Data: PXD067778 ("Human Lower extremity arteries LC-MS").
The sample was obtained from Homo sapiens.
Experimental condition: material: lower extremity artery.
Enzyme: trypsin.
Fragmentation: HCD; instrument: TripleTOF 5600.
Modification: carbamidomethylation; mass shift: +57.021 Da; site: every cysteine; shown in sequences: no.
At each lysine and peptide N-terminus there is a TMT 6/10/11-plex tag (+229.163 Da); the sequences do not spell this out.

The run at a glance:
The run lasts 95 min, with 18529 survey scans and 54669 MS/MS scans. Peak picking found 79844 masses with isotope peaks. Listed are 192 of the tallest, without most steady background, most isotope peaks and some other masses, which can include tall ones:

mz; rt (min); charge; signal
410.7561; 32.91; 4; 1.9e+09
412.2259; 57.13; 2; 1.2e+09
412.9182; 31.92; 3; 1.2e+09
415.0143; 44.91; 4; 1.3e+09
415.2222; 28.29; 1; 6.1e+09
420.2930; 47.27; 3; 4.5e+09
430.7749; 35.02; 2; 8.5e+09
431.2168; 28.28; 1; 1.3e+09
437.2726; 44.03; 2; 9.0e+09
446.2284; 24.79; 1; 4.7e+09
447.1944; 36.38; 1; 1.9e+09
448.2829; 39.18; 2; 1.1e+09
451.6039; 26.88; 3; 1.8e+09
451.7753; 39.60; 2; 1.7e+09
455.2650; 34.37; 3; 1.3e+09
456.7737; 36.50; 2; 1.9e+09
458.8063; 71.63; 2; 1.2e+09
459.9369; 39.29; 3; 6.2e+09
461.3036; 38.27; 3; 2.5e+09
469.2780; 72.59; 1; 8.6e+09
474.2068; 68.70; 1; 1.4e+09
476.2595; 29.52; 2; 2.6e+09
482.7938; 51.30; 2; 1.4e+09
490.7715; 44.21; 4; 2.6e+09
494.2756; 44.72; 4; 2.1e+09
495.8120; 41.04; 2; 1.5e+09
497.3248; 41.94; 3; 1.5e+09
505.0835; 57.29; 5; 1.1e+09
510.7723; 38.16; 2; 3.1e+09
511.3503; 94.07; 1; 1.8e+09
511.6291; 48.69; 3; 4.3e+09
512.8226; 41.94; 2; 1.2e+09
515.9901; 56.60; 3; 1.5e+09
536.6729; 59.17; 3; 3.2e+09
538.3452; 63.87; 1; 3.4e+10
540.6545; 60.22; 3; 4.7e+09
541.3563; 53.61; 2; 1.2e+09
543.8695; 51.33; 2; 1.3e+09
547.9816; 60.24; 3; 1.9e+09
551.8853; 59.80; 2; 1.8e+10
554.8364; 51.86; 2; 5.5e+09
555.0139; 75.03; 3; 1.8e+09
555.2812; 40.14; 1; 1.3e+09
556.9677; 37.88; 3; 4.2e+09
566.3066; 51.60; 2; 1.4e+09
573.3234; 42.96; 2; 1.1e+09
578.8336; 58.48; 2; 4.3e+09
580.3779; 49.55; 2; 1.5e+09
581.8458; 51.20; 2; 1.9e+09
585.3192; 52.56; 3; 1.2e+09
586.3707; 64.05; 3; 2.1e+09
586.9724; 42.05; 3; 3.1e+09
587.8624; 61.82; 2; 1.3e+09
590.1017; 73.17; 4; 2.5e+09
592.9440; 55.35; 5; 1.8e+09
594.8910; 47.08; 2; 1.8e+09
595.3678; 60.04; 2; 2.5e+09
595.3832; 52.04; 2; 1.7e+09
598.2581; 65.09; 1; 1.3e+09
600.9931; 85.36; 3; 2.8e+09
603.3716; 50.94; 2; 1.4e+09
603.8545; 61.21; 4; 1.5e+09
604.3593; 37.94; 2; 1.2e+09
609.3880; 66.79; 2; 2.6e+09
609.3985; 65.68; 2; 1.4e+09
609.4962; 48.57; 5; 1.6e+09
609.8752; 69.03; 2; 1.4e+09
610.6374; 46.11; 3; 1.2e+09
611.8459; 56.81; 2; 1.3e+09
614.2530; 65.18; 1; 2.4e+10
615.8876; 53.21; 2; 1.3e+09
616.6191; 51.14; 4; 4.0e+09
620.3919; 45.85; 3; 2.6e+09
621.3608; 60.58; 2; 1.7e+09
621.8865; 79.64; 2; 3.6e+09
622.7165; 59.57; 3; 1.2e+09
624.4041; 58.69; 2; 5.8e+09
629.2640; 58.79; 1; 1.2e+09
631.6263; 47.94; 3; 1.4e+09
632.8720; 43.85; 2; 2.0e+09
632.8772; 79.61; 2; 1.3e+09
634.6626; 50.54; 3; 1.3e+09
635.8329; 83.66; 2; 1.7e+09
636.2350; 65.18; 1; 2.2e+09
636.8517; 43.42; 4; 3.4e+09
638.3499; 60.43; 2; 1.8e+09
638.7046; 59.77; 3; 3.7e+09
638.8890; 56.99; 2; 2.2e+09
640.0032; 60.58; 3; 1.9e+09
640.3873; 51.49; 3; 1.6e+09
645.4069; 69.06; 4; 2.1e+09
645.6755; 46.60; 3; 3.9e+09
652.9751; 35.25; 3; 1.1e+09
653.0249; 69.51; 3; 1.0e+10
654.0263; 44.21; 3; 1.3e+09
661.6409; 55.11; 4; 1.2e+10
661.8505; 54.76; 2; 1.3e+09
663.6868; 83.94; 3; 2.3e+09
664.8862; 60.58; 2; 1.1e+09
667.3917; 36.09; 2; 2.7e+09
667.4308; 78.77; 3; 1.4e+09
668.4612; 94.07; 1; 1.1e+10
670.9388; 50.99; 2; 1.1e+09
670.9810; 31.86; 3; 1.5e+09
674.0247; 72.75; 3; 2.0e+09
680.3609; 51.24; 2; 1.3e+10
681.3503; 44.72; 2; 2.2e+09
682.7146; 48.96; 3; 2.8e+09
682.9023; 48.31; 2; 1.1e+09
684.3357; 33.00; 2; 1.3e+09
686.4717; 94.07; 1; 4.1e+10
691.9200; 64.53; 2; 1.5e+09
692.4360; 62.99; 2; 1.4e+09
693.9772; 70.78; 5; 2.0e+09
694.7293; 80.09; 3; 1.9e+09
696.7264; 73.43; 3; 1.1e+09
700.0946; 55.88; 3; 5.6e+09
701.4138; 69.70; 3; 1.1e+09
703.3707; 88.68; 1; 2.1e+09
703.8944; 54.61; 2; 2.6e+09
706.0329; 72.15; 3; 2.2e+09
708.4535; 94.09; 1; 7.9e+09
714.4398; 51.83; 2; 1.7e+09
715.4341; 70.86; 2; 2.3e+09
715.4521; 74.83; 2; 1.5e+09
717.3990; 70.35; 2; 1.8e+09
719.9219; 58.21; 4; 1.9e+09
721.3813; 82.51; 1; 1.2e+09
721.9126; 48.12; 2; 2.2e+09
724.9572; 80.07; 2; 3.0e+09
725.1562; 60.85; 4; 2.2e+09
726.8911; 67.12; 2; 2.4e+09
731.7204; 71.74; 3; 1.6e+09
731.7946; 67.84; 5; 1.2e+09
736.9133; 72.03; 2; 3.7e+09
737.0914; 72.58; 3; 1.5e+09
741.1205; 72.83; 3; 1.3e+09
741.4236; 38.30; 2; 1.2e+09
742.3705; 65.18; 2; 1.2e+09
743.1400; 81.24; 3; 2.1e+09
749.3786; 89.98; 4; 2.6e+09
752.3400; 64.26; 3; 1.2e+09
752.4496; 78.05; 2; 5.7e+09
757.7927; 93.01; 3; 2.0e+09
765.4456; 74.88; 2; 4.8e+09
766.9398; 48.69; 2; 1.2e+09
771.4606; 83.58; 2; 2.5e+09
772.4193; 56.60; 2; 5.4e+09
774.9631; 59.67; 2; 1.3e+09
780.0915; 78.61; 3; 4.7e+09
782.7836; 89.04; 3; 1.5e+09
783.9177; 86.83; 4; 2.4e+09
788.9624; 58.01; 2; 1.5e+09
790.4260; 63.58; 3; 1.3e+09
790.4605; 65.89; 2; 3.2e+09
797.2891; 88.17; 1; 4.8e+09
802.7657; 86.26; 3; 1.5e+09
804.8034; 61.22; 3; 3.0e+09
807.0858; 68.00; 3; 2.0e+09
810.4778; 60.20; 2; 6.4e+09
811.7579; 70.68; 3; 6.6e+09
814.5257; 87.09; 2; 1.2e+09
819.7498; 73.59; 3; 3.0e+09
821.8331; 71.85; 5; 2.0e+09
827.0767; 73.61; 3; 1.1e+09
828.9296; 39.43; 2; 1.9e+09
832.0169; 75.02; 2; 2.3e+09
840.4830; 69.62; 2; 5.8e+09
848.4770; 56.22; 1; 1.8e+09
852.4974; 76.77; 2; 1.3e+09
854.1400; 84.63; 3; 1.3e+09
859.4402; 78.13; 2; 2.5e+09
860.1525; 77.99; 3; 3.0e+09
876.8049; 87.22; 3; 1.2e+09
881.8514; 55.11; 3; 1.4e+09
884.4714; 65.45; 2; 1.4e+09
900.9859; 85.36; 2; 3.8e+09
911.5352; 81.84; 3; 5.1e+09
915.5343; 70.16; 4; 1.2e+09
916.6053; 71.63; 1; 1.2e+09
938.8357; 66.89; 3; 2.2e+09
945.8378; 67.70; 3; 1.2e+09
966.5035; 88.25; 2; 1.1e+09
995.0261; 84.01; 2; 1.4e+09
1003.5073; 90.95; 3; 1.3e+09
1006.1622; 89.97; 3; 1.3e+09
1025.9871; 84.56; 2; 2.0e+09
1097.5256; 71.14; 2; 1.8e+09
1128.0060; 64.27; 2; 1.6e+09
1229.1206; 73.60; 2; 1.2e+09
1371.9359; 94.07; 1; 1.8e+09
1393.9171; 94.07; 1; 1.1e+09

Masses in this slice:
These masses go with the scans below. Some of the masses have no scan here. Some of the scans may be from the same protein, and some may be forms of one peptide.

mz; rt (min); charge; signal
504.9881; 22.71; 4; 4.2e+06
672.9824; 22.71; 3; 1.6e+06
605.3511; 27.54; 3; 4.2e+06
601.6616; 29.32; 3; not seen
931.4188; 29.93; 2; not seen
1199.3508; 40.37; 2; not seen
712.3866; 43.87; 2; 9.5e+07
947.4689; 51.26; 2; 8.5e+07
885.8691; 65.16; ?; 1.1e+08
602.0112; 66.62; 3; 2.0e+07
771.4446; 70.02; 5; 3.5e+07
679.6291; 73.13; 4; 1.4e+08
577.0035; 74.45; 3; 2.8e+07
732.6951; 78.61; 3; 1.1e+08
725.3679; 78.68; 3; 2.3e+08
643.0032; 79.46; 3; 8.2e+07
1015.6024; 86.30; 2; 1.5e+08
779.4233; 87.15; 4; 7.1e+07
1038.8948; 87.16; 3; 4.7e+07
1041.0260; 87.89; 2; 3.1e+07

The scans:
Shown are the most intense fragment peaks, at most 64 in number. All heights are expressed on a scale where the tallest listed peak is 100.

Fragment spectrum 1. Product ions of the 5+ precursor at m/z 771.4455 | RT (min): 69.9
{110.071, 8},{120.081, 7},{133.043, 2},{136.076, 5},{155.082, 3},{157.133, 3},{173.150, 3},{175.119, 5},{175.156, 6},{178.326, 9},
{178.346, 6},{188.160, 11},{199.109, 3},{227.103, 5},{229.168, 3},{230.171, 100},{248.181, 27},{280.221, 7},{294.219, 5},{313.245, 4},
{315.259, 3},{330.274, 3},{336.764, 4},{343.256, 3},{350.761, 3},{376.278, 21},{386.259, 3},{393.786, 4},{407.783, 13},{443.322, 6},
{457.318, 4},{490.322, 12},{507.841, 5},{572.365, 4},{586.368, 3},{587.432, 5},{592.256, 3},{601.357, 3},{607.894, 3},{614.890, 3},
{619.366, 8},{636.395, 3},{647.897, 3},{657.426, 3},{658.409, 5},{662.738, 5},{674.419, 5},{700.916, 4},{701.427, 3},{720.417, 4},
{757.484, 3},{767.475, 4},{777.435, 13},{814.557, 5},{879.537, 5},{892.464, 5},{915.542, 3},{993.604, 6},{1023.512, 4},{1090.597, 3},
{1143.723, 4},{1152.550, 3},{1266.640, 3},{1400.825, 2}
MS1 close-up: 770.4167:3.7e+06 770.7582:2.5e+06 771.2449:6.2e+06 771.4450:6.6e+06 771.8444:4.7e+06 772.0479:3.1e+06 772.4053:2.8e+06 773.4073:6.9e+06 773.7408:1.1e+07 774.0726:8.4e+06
Rank 1: ISQKDIEQSIKSETSGSFEDALLAIVK
Reliability: low, 60%
Other possibilities: something else (low, 40%)
Source protein: Annexin A4 (ANXA4, P09525), if the peptide is right
Assignments: imm(F) (120.081) | whole tag (230.171) | a1 (315.259) | b1 (343.256) | y1 (376.278) | y6++ (443.322) | b6++ (572.365) | y10++ (674.419) | b8++ (700.916) | b6 (1143.723) | b8 (1400.825)

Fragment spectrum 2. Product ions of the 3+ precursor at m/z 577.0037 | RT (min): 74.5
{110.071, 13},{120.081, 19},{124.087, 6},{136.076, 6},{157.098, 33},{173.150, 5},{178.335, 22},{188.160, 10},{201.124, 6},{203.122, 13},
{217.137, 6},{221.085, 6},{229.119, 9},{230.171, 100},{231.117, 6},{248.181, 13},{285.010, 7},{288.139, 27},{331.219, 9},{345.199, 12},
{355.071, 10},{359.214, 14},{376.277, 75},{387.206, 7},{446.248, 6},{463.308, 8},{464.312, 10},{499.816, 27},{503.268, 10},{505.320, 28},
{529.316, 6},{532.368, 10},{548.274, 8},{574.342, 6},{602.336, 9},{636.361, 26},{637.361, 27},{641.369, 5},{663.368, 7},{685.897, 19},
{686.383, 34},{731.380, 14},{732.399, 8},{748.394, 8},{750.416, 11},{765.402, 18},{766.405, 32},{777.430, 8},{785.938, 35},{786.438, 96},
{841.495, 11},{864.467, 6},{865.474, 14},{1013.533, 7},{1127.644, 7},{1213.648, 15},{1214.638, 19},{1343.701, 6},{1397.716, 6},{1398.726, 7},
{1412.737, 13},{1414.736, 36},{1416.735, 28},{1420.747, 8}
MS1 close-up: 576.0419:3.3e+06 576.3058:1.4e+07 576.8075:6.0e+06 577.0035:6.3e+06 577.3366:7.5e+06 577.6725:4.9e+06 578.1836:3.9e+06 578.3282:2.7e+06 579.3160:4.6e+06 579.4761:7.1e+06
Rank 1: none found

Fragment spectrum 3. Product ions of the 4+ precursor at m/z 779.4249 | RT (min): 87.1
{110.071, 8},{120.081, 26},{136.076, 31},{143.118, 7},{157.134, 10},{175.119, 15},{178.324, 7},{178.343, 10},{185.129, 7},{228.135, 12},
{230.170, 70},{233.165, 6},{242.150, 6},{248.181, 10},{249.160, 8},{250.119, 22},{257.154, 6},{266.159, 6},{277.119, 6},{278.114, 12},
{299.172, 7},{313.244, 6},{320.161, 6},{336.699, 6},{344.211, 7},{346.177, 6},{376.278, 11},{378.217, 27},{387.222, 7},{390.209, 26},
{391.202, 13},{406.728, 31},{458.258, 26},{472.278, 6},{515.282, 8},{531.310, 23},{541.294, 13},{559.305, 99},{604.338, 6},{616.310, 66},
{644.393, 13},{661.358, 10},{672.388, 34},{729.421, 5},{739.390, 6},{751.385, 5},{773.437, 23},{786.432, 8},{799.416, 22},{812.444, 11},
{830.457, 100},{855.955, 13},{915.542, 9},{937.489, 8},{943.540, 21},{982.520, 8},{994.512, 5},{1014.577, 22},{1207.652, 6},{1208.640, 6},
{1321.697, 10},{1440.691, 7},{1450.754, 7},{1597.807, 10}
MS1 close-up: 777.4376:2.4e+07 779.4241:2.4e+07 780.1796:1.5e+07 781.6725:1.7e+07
Rank 1: GGNTLTGLALNYIFENSFKPEAGSR
Reliability: high, 99%
Source protein: Collagen alpha-1(XIV) chain (COL14A1, Q05707)
Assignments: imm(F) (120.081) | imm(Y) (136.076) | int(LA-CO) (157.134) | y1 (175.119) | int(LA) (185.129) | int(LN) (228.135) | whole tag (230.170) | int(GLA) (242.150) | int(NY-CO) (250.119) | int(FE) (277.119) | int(NY) (278.114) | int(ALN) (299.172) | b2 (344.211) | y4 (390.209) | b3 (458.258) | a4 (531.310) | b4-H2O (541.294) | b4 (559.305) | y9++ (604.338) | y6 (616.310) | a5 (644.393) | y10++ (661.358) | b5 (672.388) | b6 (773.437) | y12++ (799.416) | b7-H2O (812.444) | b7 (830.457) | y13++ (855.955) | a8 (915.542) | y14++ (937.489) | b8 (943.540) | y15++ (994.512) | b9 (1014.577) | y9 (1207.652) | y10 (1321.697) | y11 (1450.754) | y12 (1597.807)

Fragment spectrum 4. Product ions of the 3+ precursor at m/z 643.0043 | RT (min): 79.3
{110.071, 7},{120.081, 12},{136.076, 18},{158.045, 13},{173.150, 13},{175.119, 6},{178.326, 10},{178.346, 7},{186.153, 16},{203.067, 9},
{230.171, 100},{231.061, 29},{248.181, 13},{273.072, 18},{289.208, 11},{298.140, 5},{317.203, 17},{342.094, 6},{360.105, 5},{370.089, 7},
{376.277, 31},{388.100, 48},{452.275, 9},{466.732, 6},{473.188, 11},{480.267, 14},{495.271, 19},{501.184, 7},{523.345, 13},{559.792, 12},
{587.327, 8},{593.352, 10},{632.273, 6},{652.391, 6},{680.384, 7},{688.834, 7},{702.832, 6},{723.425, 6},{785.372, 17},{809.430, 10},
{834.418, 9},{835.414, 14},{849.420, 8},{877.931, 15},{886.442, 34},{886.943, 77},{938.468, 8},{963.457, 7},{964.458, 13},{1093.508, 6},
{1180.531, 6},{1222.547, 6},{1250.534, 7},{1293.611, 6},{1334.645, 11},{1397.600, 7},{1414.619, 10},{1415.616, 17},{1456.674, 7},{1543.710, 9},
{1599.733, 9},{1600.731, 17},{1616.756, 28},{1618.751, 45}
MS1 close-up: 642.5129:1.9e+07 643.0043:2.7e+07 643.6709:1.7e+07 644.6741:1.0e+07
Rank 1: no confident match

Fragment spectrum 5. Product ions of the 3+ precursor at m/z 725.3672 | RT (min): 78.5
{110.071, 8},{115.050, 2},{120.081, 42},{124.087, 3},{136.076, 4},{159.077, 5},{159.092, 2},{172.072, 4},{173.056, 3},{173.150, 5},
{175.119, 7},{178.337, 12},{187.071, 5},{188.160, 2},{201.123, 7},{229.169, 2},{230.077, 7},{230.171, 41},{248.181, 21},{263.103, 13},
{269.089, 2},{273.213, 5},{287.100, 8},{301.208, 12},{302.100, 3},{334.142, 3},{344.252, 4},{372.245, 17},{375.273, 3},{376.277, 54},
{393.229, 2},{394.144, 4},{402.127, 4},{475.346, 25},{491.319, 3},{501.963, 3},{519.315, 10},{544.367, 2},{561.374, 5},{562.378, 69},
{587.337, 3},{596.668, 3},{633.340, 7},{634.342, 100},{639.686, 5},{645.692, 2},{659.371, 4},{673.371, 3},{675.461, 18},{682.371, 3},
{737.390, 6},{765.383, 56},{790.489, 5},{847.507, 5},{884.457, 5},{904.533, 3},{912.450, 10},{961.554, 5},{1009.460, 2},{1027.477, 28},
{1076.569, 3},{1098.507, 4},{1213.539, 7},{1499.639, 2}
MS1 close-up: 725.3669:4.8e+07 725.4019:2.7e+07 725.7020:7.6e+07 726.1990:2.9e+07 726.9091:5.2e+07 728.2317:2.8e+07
Rank 1: AAFDMFDADGGGDISVK
Reliability: high, 99%
Source protein: Troponin C, skeletal muscle (TNNC2, P02585)
Assignments: int(GG) (115.050) | imm(F) (120.081) | int(DA-CO) (159.077) | int(GGG) (172.072) | int(DG) (173.056) | int(DA) (187.071) | int(IS) (201.123) | int(DGG) (230.077) | whole tag (230.171) | int(FD) (263.103) | a1 (273.213) | int(DGGG) (287.100) | b1 (301.208) | int(DAD) (302.100) | int(AFD) (334.142) | a2 (344.252) | b2 (372.245) | y1 (376.277) | int(FDM) (394.144) | y2 (475.346) | a3 (491.319) | b3 (519.315) | y3-H2O (544.367) | y3 (562.378) | b4 (634.342) | y4 (675.461) | a5 (737.390) | b5 (765.383) | y5 (790.489) | y6 (847.507) | a6 (884.457) | y7 (904.533) | b6 (912.450) | y8 (961.554) | b7-H2O (1009.460) | b7 (1027.477) | b8 (1098.507) | b9 (1213.539) | b13 (1499.639)

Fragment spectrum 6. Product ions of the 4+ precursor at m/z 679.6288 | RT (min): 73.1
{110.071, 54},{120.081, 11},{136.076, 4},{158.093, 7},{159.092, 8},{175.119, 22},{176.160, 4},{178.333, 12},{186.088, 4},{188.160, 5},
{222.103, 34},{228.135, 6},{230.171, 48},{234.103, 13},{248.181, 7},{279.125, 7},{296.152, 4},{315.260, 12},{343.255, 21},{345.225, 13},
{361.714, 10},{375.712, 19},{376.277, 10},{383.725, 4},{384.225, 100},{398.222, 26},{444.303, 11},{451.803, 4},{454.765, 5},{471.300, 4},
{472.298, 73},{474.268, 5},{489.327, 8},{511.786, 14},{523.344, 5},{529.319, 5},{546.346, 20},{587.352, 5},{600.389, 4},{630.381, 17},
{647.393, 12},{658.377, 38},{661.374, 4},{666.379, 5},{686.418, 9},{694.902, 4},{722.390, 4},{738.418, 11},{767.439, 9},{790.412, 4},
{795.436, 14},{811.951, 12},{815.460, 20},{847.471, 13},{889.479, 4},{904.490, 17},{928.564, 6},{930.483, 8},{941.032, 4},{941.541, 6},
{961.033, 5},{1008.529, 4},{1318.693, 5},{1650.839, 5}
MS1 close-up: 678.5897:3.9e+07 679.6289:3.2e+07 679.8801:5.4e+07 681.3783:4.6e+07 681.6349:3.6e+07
Rank 1: IEWHLNAFSTKDEVIEAVR
Reliability: high, 99%
Source protein: Collagen alpha-1(XIV) chain (COL14A1, Q05707)
Assignments: imm(H) (110.071) | imm(F) (120.081) | y1-NH3 (158.093) | imm(W) (159.092) | y1 (175.119) | int(NA) (186.088) | int(LN) (228.135) | whole tag (230.171) | a1 (315.260) | b1 (343.255) | y3 (345.225) | b4++ (398.222) | a2 (444.303) | b5++ (454.765) | b2 (472.298) | y4 (474.268) | b6++ (511.786) | int(STK) (546.346) | y5 (587.352) | a3 (630.381) | b3 (658.377) | int(STKD) (661.374) | y6 (686.418) | y10++ (694.902) | y11++ (738.418) | a4 (767.439) | b4 (795.436) | y12++ (811.951) | y7 (815.460) | y13++ (847.471) | y14++ (904.490) | y8 (930.483) | y15++ (961.033)

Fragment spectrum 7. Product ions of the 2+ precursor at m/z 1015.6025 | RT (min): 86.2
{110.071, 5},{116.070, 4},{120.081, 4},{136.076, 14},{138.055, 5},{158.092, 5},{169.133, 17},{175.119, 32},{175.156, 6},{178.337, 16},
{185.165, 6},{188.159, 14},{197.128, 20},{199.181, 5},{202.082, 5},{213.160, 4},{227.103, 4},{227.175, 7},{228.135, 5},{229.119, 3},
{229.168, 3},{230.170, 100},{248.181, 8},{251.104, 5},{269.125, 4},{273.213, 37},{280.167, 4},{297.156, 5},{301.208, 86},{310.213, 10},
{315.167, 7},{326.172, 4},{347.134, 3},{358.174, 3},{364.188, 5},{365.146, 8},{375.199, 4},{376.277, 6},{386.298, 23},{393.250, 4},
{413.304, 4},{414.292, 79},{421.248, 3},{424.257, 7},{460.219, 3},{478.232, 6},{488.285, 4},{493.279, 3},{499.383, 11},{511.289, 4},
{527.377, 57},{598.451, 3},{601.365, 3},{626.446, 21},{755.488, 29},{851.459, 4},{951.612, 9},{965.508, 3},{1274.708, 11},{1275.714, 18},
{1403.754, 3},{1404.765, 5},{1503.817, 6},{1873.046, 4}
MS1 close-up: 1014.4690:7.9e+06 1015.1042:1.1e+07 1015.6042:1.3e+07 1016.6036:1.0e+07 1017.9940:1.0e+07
Rank 1: ALLVEPVINSYLLAER with an M+1 precursor
Reliability: fairly high, 90%
Source protein: Protein-glutamine gamma-glutamyltransferase 2 (TGM2, P21980)
Assignments: imm(Y) (136.076) | y1-NH3 (158.092) | int(PV-CO) (169.133) | y1 (175.119) | int(LV-CO) (185.165) | int(PV) (197.128) | int(LL-CO) (199.181) | int(NS) (202.082) | int(LV) (213.160) | int(EP) (227.103) | int(LL) (227.175) | int(IN) (228.135) | int(VE) (229.119) | whole tag (230.170) | int(SY) (251.104) | a1 (273.213) | int(INS-H2O) (297.156) | b1 (301.208) | int(PVI) (310.213) | int(INS) (315.167) | int(VEP) (326.172) | int(NSY-H2O) (347.134) | y3-NH3 (358.174) | int(SYL) (364.188) | int(NSY) (365.146) | y3 (375.199) | a2 (386.298) | b2 (414.292) | int(PVIN) (424.257) | int(INSY) (478.232) | y4 (488.285) | a3 (499.383) | int(PVINS) (511.289) | b3 (527.377) | a4 (598.451) | y5 (601.365) | b4 (626.446) | b5 (755.488) | y7 (851.459) | b7 (951.612) | y8 (965.508) | y11 (1274.708) | y11 isotope (1275.714) | y12 (1403.754) | y12 isotope (1404.765)

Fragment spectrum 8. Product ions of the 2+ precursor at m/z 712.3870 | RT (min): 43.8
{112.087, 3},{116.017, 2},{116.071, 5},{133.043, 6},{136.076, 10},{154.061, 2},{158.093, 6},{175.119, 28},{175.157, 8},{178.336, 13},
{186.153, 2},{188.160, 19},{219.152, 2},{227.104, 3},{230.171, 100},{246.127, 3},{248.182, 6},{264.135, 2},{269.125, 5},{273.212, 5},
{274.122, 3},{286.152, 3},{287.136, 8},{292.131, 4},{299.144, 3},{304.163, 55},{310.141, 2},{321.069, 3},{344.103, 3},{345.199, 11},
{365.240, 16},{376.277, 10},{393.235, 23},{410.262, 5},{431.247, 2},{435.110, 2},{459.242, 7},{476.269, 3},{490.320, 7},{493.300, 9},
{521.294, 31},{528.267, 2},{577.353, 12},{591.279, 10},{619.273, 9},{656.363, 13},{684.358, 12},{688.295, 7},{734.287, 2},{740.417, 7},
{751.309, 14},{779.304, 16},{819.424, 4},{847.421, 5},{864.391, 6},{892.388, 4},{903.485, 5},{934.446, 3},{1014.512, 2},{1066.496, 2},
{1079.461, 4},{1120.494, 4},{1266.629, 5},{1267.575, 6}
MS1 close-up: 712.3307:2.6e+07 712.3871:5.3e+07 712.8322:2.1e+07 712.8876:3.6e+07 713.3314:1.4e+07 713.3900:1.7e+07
Rank 1: YQYYSNK
Reliability: high, 99%
Source protein: Phospholipase A2, membrane associated (PLA2G2A, P14555)
Assignments: imm(Y) (136.076) | whole tag (230.171) | a1 (365.240) | y1 (376.277) | b1 (393.235) | y2 (490.320) | a2 (493.300) | b2 (521.294) | y3 (577.353) | a3 (656.363) | b3 (684.358) | y4 (740.417) | a4 (819.424) | b4 (847.421) | y5 (903.485) | b5 (934.446) | y6-NH3 (1014.512)
Likely co-fragmented peptide: DNCCILDER [z=2] - y1 (175.119) | y2 (304.163) | b2 (459.242) | b3 (619.273) | b4 (779.304) | b5 (892.388) | y8 (1079.461) | b7 (1120.494)

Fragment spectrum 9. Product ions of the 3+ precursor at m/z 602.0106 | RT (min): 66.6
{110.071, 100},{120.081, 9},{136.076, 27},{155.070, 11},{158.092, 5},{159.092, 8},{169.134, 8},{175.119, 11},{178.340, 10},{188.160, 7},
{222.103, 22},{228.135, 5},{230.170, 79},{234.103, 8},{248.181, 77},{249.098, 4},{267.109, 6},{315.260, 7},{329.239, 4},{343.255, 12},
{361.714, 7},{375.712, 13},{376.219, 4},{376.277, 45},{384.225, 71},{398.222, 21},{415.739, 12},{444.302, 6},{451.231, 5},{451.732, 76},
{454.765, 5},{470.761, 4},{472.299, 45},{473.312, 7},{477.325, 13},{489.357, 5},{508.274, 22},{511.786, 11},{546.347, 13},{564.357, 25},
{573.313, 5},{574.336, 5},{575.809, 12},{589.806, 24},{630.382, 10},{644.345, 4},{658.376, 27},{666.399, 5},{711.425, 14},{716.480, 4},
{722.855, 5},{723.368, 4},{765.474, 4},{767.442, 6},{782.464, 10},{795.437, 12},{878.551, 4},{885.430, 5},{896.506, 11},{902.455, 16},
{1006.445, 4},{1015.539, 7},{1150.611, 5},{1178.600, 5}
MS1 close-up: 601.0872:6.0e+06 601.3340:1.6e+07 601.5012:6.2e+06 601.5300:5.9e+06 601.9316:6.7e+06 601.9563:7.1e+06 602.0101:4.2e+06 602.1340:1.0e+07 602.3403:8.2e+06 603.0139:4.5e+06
Relative to scan 6, the neutral mass is about 911.48 Da lighter. Shared peaks include scan 6's b1, b2, b3, b4, b4++, b5++ and b6++.
Rank 1: IEWHLNAFSTK
Reliability: high, 99%
Source protein: Collagen alpha-1(XIV) chain (COL14A1, Q05707)
Assignments: imm(H) (110.071) | imm(F) (120.081) | imm(W) (159.092) | whole tag (230.170) | a1 (315.260) | b1 (343.255) | y1 (376.277) | b4++ (398.222) | a2 (444.302) | b5++ (454.765) | b2 (472.299) | y2 (477.325) | b6++ (511.786) | y3-H2O (546.347) | y3 (564.357) | a3 (630.382) | b3 (658.376) | y4 (711.425) | a4 (767.442) | y5 (782.464) | b4 (795.437) | y6 (896.506)

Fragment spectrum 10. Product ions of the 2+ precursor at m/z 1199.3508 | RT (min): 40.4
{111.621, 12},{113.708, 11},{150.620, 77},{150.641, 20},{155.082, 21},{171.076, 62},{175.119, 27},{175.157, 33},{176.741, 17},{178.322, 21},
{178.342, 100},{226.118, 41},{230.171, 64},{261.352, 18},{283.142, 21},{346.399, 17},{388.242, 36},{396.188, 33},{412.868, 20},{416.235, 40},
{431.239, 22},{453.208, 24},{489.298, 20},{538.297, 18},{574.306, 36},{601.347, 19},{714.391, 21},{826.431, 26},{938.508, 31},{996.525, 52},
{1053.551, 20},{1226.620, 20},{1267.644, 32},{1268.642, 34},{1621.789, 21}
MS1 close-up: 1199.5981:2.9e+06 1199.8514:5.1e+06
Rank 1: no peptide assigned

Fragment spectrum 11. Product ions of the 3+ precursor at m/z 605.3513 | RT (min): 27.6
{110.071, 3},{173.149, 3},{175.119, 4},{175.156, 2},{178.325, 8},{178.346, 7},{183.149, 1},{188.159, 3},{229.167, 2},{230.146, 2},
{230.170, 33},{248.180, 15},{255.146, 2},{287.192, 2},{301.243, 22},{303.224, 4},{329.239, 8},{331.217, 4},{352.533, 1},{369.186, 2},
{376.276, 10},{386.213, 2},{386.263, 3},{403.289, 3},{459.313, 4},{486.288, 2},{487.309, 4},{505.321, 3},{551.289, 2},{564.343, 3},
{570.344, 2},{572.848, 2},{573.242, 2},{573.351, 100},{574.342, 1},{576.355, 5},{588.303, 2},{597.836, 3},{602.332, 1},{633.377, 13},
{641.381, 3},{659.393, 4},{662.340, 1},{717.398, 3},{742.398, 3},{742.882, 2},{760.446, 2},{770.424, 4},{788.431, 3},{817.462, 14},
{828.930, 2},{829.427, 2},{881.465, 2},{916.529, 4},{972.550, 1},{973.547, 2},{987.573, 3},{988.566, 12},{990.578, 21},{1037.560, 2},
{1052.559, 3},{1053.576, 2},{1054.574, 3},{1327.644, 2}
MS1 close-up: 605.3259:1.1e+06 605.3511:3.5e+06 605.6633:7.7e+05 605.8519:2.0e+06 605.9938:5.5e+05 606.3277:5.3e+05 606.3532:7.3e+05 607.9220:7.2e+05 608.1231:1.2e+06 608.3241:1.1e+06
Rank 1: no peptide assigned

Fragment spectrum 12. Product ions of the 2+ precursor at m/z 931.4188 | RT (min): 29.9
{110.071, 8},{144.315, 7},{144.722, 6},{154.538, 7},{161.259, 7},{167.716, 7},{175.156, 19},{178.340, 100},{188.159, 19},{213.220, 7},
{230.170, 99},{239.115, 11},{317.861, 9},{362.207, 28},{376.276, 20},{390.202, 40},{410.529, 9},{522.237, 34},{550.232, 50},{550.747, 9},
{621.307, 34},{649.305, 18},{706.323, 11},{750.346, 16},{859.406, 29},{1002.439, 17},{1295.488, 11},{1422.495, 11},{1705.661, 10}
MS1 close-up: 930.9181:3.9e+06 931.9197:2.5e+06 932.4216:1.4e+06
Rank 1: CCVTHDCCYK with an M+1 precursor
Reliability: high, 99%
Source protein: Phospholipase A2, membrane associated (PLA2G2A, P14555)
Assignments: imm(H) (110.071) | whole tag (230.170) | int(TH) (239.115) | a1 (362.207) | y1 (376.276) | b1 (390.202) | a2 (522.237) | b2 (550.232) | a3 (621.307) | b3 (649.305) | b4 (750.346) | y4 (859.406) | b6 (1002.439)

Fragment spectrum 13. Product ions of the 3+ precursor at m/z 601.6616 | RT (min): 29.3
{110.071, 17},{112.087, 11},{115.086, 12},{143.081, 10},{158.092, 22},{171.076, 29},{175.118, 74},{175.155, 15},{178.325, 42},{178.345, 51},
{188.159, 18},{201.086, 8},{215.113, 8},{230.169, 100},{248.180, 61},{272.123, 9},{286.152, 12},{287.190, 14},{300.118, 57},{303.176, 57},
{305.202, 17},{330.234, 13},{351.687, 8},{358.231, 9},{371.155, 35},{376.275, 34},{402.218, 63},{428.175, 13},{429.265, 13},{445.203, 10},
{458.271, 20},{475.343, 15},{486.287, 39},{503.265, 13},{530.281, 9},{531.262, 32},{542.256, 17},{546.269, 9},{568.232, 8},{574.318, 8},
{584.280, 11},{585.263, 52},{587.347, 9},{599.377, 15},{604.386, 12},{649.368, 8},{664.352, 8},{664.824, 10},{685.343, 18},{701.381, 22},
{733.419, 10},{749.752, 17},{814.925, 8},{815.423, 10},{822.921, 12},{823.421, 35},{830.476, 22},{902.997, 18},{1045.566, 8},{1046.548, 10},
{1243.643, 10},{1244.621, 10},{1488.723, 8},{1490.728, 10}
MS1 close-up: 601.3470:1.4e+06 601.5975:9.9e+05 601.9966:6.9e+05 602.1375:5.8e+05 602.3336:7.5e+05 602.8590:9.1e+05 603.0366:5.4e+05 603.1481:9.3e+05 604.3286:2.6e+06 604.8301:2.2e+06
Rank 1: GN(deam)GSRPSSPEEVK
Reliability: high, 99%
Source protein: Collagen alpha-1(XIV) chain (COL14A1, Q05707)
Assignments: imm(R-NH3) (112.087) | whole tag (230.169) | b1 (287.190) | b5++ (351.687) | y1 (376.275) | b2 (402.218) | y2 (475.343) | b4 (546.269) | y3 (604.386) | y10-NH3++ (664.352) | b11++ (664.824) | b5-NH3 (685.343) | y11++ (701.381) | y4 (733.419) | y5 (830.476)

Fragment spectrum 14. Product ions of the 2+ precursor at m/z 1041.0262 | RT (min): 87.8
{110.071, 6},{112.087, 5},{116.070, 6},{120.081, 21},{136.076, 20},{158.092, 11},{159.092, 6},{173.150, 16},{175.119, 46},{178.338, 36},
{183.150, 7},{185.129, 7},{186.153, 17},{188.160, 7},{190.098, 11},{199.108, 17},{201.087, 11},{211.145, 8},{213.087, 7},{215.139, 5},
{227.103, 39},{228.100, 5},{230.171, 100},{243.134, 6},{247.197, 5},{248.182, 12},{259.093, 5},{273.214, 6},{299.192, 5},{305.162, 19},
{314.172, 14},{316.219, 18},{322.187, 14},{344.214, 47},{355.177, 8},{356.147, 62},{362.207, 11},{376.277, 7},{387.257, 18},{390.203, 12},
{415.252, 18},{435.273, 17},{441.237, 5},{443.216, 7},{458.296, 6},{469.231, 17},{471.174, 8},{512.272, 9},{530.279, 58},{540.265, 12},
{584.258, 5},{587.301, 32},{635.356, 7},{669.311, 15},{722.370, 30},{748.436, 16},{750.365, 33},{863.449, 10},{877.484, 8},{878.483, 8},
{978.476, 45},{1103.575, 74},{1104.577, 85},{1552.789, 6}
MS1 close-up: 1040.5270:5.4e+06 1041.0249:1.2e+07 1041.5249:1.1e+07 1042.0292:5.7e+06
Rank 1: NADGYIDPEELAEIFR
Reliability: high, 99%
Source protein: Troponin C, skeletal muscle (TNNC2, P02585)
Assignments: imm(R-NH3) (112.087) | imm(F) (120.081) | imm(Y) (136.076) | y1-NH3 (158.092) | y1 (175.119) | int(LA) (185.129) | int(PE-CO) (199.108) | int(AE) (201.087) | int(DP) (213.087) | int(EL-CO) (215.139) | int(PE) (227.103) | whole tag (230.171) | int(EL) (243.134) | int(EE) (259.093) | y2-NH3 (305.162) | int(ELA) (314.172) | a1 (316.219) | y2 (322.187) | b1 (344.214) | int(PEE) (356.147) | a2 (387.257) | int(EIF) (390.203) | b2 (415.252) | y3 (435.273) | int(EELA) (443.216) | int(PEEL) (469.231) | int(DPEE) (471.174) | b3-H2O (512.272) | b3 (530.279) | int(PEELA) (540.265) | b4 (587.301) | y5 (635.356) | int(PEELAE) (669.311) | a5 (722.370) | y6 (748.436) | b5 (750.365) | b6 (863.449) | y7 (877.484) | y7 isotope (878.483) | b7 (978.476) | y9 (1103.575) | y9 isotope (1104.577)

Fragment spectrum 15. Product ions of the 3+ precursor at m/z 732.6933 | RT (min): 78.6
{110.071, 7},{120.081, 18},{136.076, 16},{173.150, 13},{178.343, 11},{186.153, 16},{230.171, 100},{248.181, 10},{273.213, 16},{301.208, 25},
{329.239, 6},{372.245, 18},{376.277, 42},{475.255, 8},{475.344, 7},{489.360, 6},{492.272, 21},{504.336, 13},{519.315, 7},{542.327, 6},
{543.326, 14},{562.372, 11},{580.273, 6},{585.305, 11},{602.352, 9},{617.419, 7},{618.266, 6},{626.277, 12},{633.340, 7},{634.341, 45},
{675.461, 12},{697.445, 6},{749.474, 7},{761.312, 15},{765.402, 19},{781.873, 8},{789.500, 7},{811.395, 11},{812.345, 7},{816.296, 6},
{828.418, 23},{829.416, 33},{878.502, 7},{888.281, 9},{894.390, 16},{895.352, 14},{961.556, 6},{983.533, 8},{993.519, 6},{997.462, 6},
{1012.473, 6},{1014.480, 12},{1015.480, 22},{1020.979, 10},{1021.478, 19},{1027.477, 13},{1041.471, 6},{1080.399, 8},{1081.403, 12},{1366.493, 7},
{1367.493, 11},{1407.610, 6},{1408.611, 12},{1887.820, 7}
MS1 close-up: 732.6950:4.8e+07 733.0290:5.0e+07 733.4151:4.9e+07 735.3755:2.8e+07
Relative to scan 5, the neutral mass is about 21.98 Da heavier. The peaks in common include that scan's b2, b3, b4, b7, y1, y2, y3 and y4. Shifted by that mass: that scan's y8 to 983.533.
Rank 1: AAFDMFDADGGGDISVK, carrying a sodium ion in place of a proton (+21.982 Da) at an undetermined site
Reliability: fairly high, 90%
Source protein: Troponin C, skeletal muscle (TNNC2, P02585)
Assignments: imm(F) (120.081) | whole tag (230.171) | a1 (273.213) | b1 (301.208) | b2 (372.245) | y1 (376.277) | y2 (475.344) | y8++ (492.272) | b3 (519.315) | y3 (562.372) | y10++ (585.305) | b4 (634.341) | y4 (675.461) | y13++ (781.873) | y8 (983.533) | b7 (1027.477)

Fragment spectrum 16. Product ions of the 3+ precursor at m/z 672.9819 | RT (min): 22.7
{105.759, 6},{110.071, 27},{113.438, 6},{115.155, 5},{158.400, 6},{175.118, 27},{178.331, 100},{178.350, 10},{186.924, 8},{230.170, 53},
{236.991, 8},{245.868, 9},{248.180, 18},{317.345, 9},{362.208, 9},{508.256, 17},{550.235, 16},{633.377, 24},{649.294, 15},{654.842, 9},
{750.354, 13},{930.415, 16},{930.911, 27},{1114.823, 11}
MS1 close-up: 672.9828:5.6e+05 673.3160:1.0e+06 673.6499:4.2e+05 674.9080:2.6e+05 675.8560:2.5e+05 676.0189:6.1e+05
Rank 1: CCVTHDCCYKR
Reliability: high, 99%
Source protein: Phospholipase A2, membrane associated (PLA2G2A, P14555)
Assignments: imm(H) (110.071) | y1 (175.118) | whole tag (230.170) | a1 (362.208) | y5++ (508.256) | b2 (550.235) | b3 (649.294) | b4 (750.354)

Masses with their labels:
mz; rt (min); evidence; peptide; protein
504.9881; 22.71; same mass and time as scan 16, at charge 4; CCVTHDCCYKR; PLA2G2A
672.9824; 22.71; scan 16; CCVTHDCCYKR; PLA2G2A
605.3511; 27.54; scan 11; unassigned; -
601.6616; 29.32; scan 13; GN(deam)GSRPSSPEEVK; COL14A1
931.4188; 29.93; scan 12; CCVTHDCCYK with an M+1 precursor; PLA2G2A
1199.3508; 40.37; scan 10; unassigned; -
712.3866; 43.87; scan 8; YQYYSNK; PLA2G2A
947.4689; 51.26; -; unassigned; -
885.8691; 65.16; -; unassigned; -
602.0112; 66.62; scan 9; IEWHLNAFSTK; COL14A1
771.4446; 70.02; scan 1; ISQKDIEQSIKSETSGSFEDALLAIVK (uncertain); ANXA4, if the peptide is right
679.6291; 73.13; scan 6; IEWHLNAFSTKDEVIEAVR; COL14A1
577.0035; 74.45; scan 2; unassigned; -
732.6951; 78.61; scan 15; AAFDMFDADGGGDISVK, carrying a sodium ion in place of a proton (+21.982 Da) at an undetermined site; TNNC2
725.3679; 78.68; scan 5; AAFDMFDADGGGDISVK; TNNC2
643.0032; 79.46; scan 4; unassigned; -
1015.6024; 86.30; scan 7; ALLVEPVINSYLLAER with an M+1 precursor; TGM2
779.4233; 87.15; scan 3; GGNTLTGLALNYIFENSFKPEAGSR; COL14A1
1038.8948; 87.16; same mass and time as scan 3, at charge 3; GGNTLTGLALNYIFENSFKPEAGSR; COL14A1
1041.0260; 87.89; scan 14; NADGYIDPEELAEIFR; TNNC2

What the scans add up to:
- Scans 3, 6, 9 and 13: 4 peptides of Collagen alpha-1(XIV) chain (COL14A1, Q05707). These scans cover residues 136-148, 208-226 and 232-256 of its 1796 residues.
- Scans 5, 14 and 15: 2 peptides of Troponin C, skeletal muscle (TNNC2, P02585). These scans cover residues 22-38 and 106-121 of its 160 residues.
- Scans 8, 12 and 16: 3 peptides of Phospholipase A2, membrane associated (PLA2G2A, P14555). These scans cover residues 63-73 and 129-135 of its 144 residues.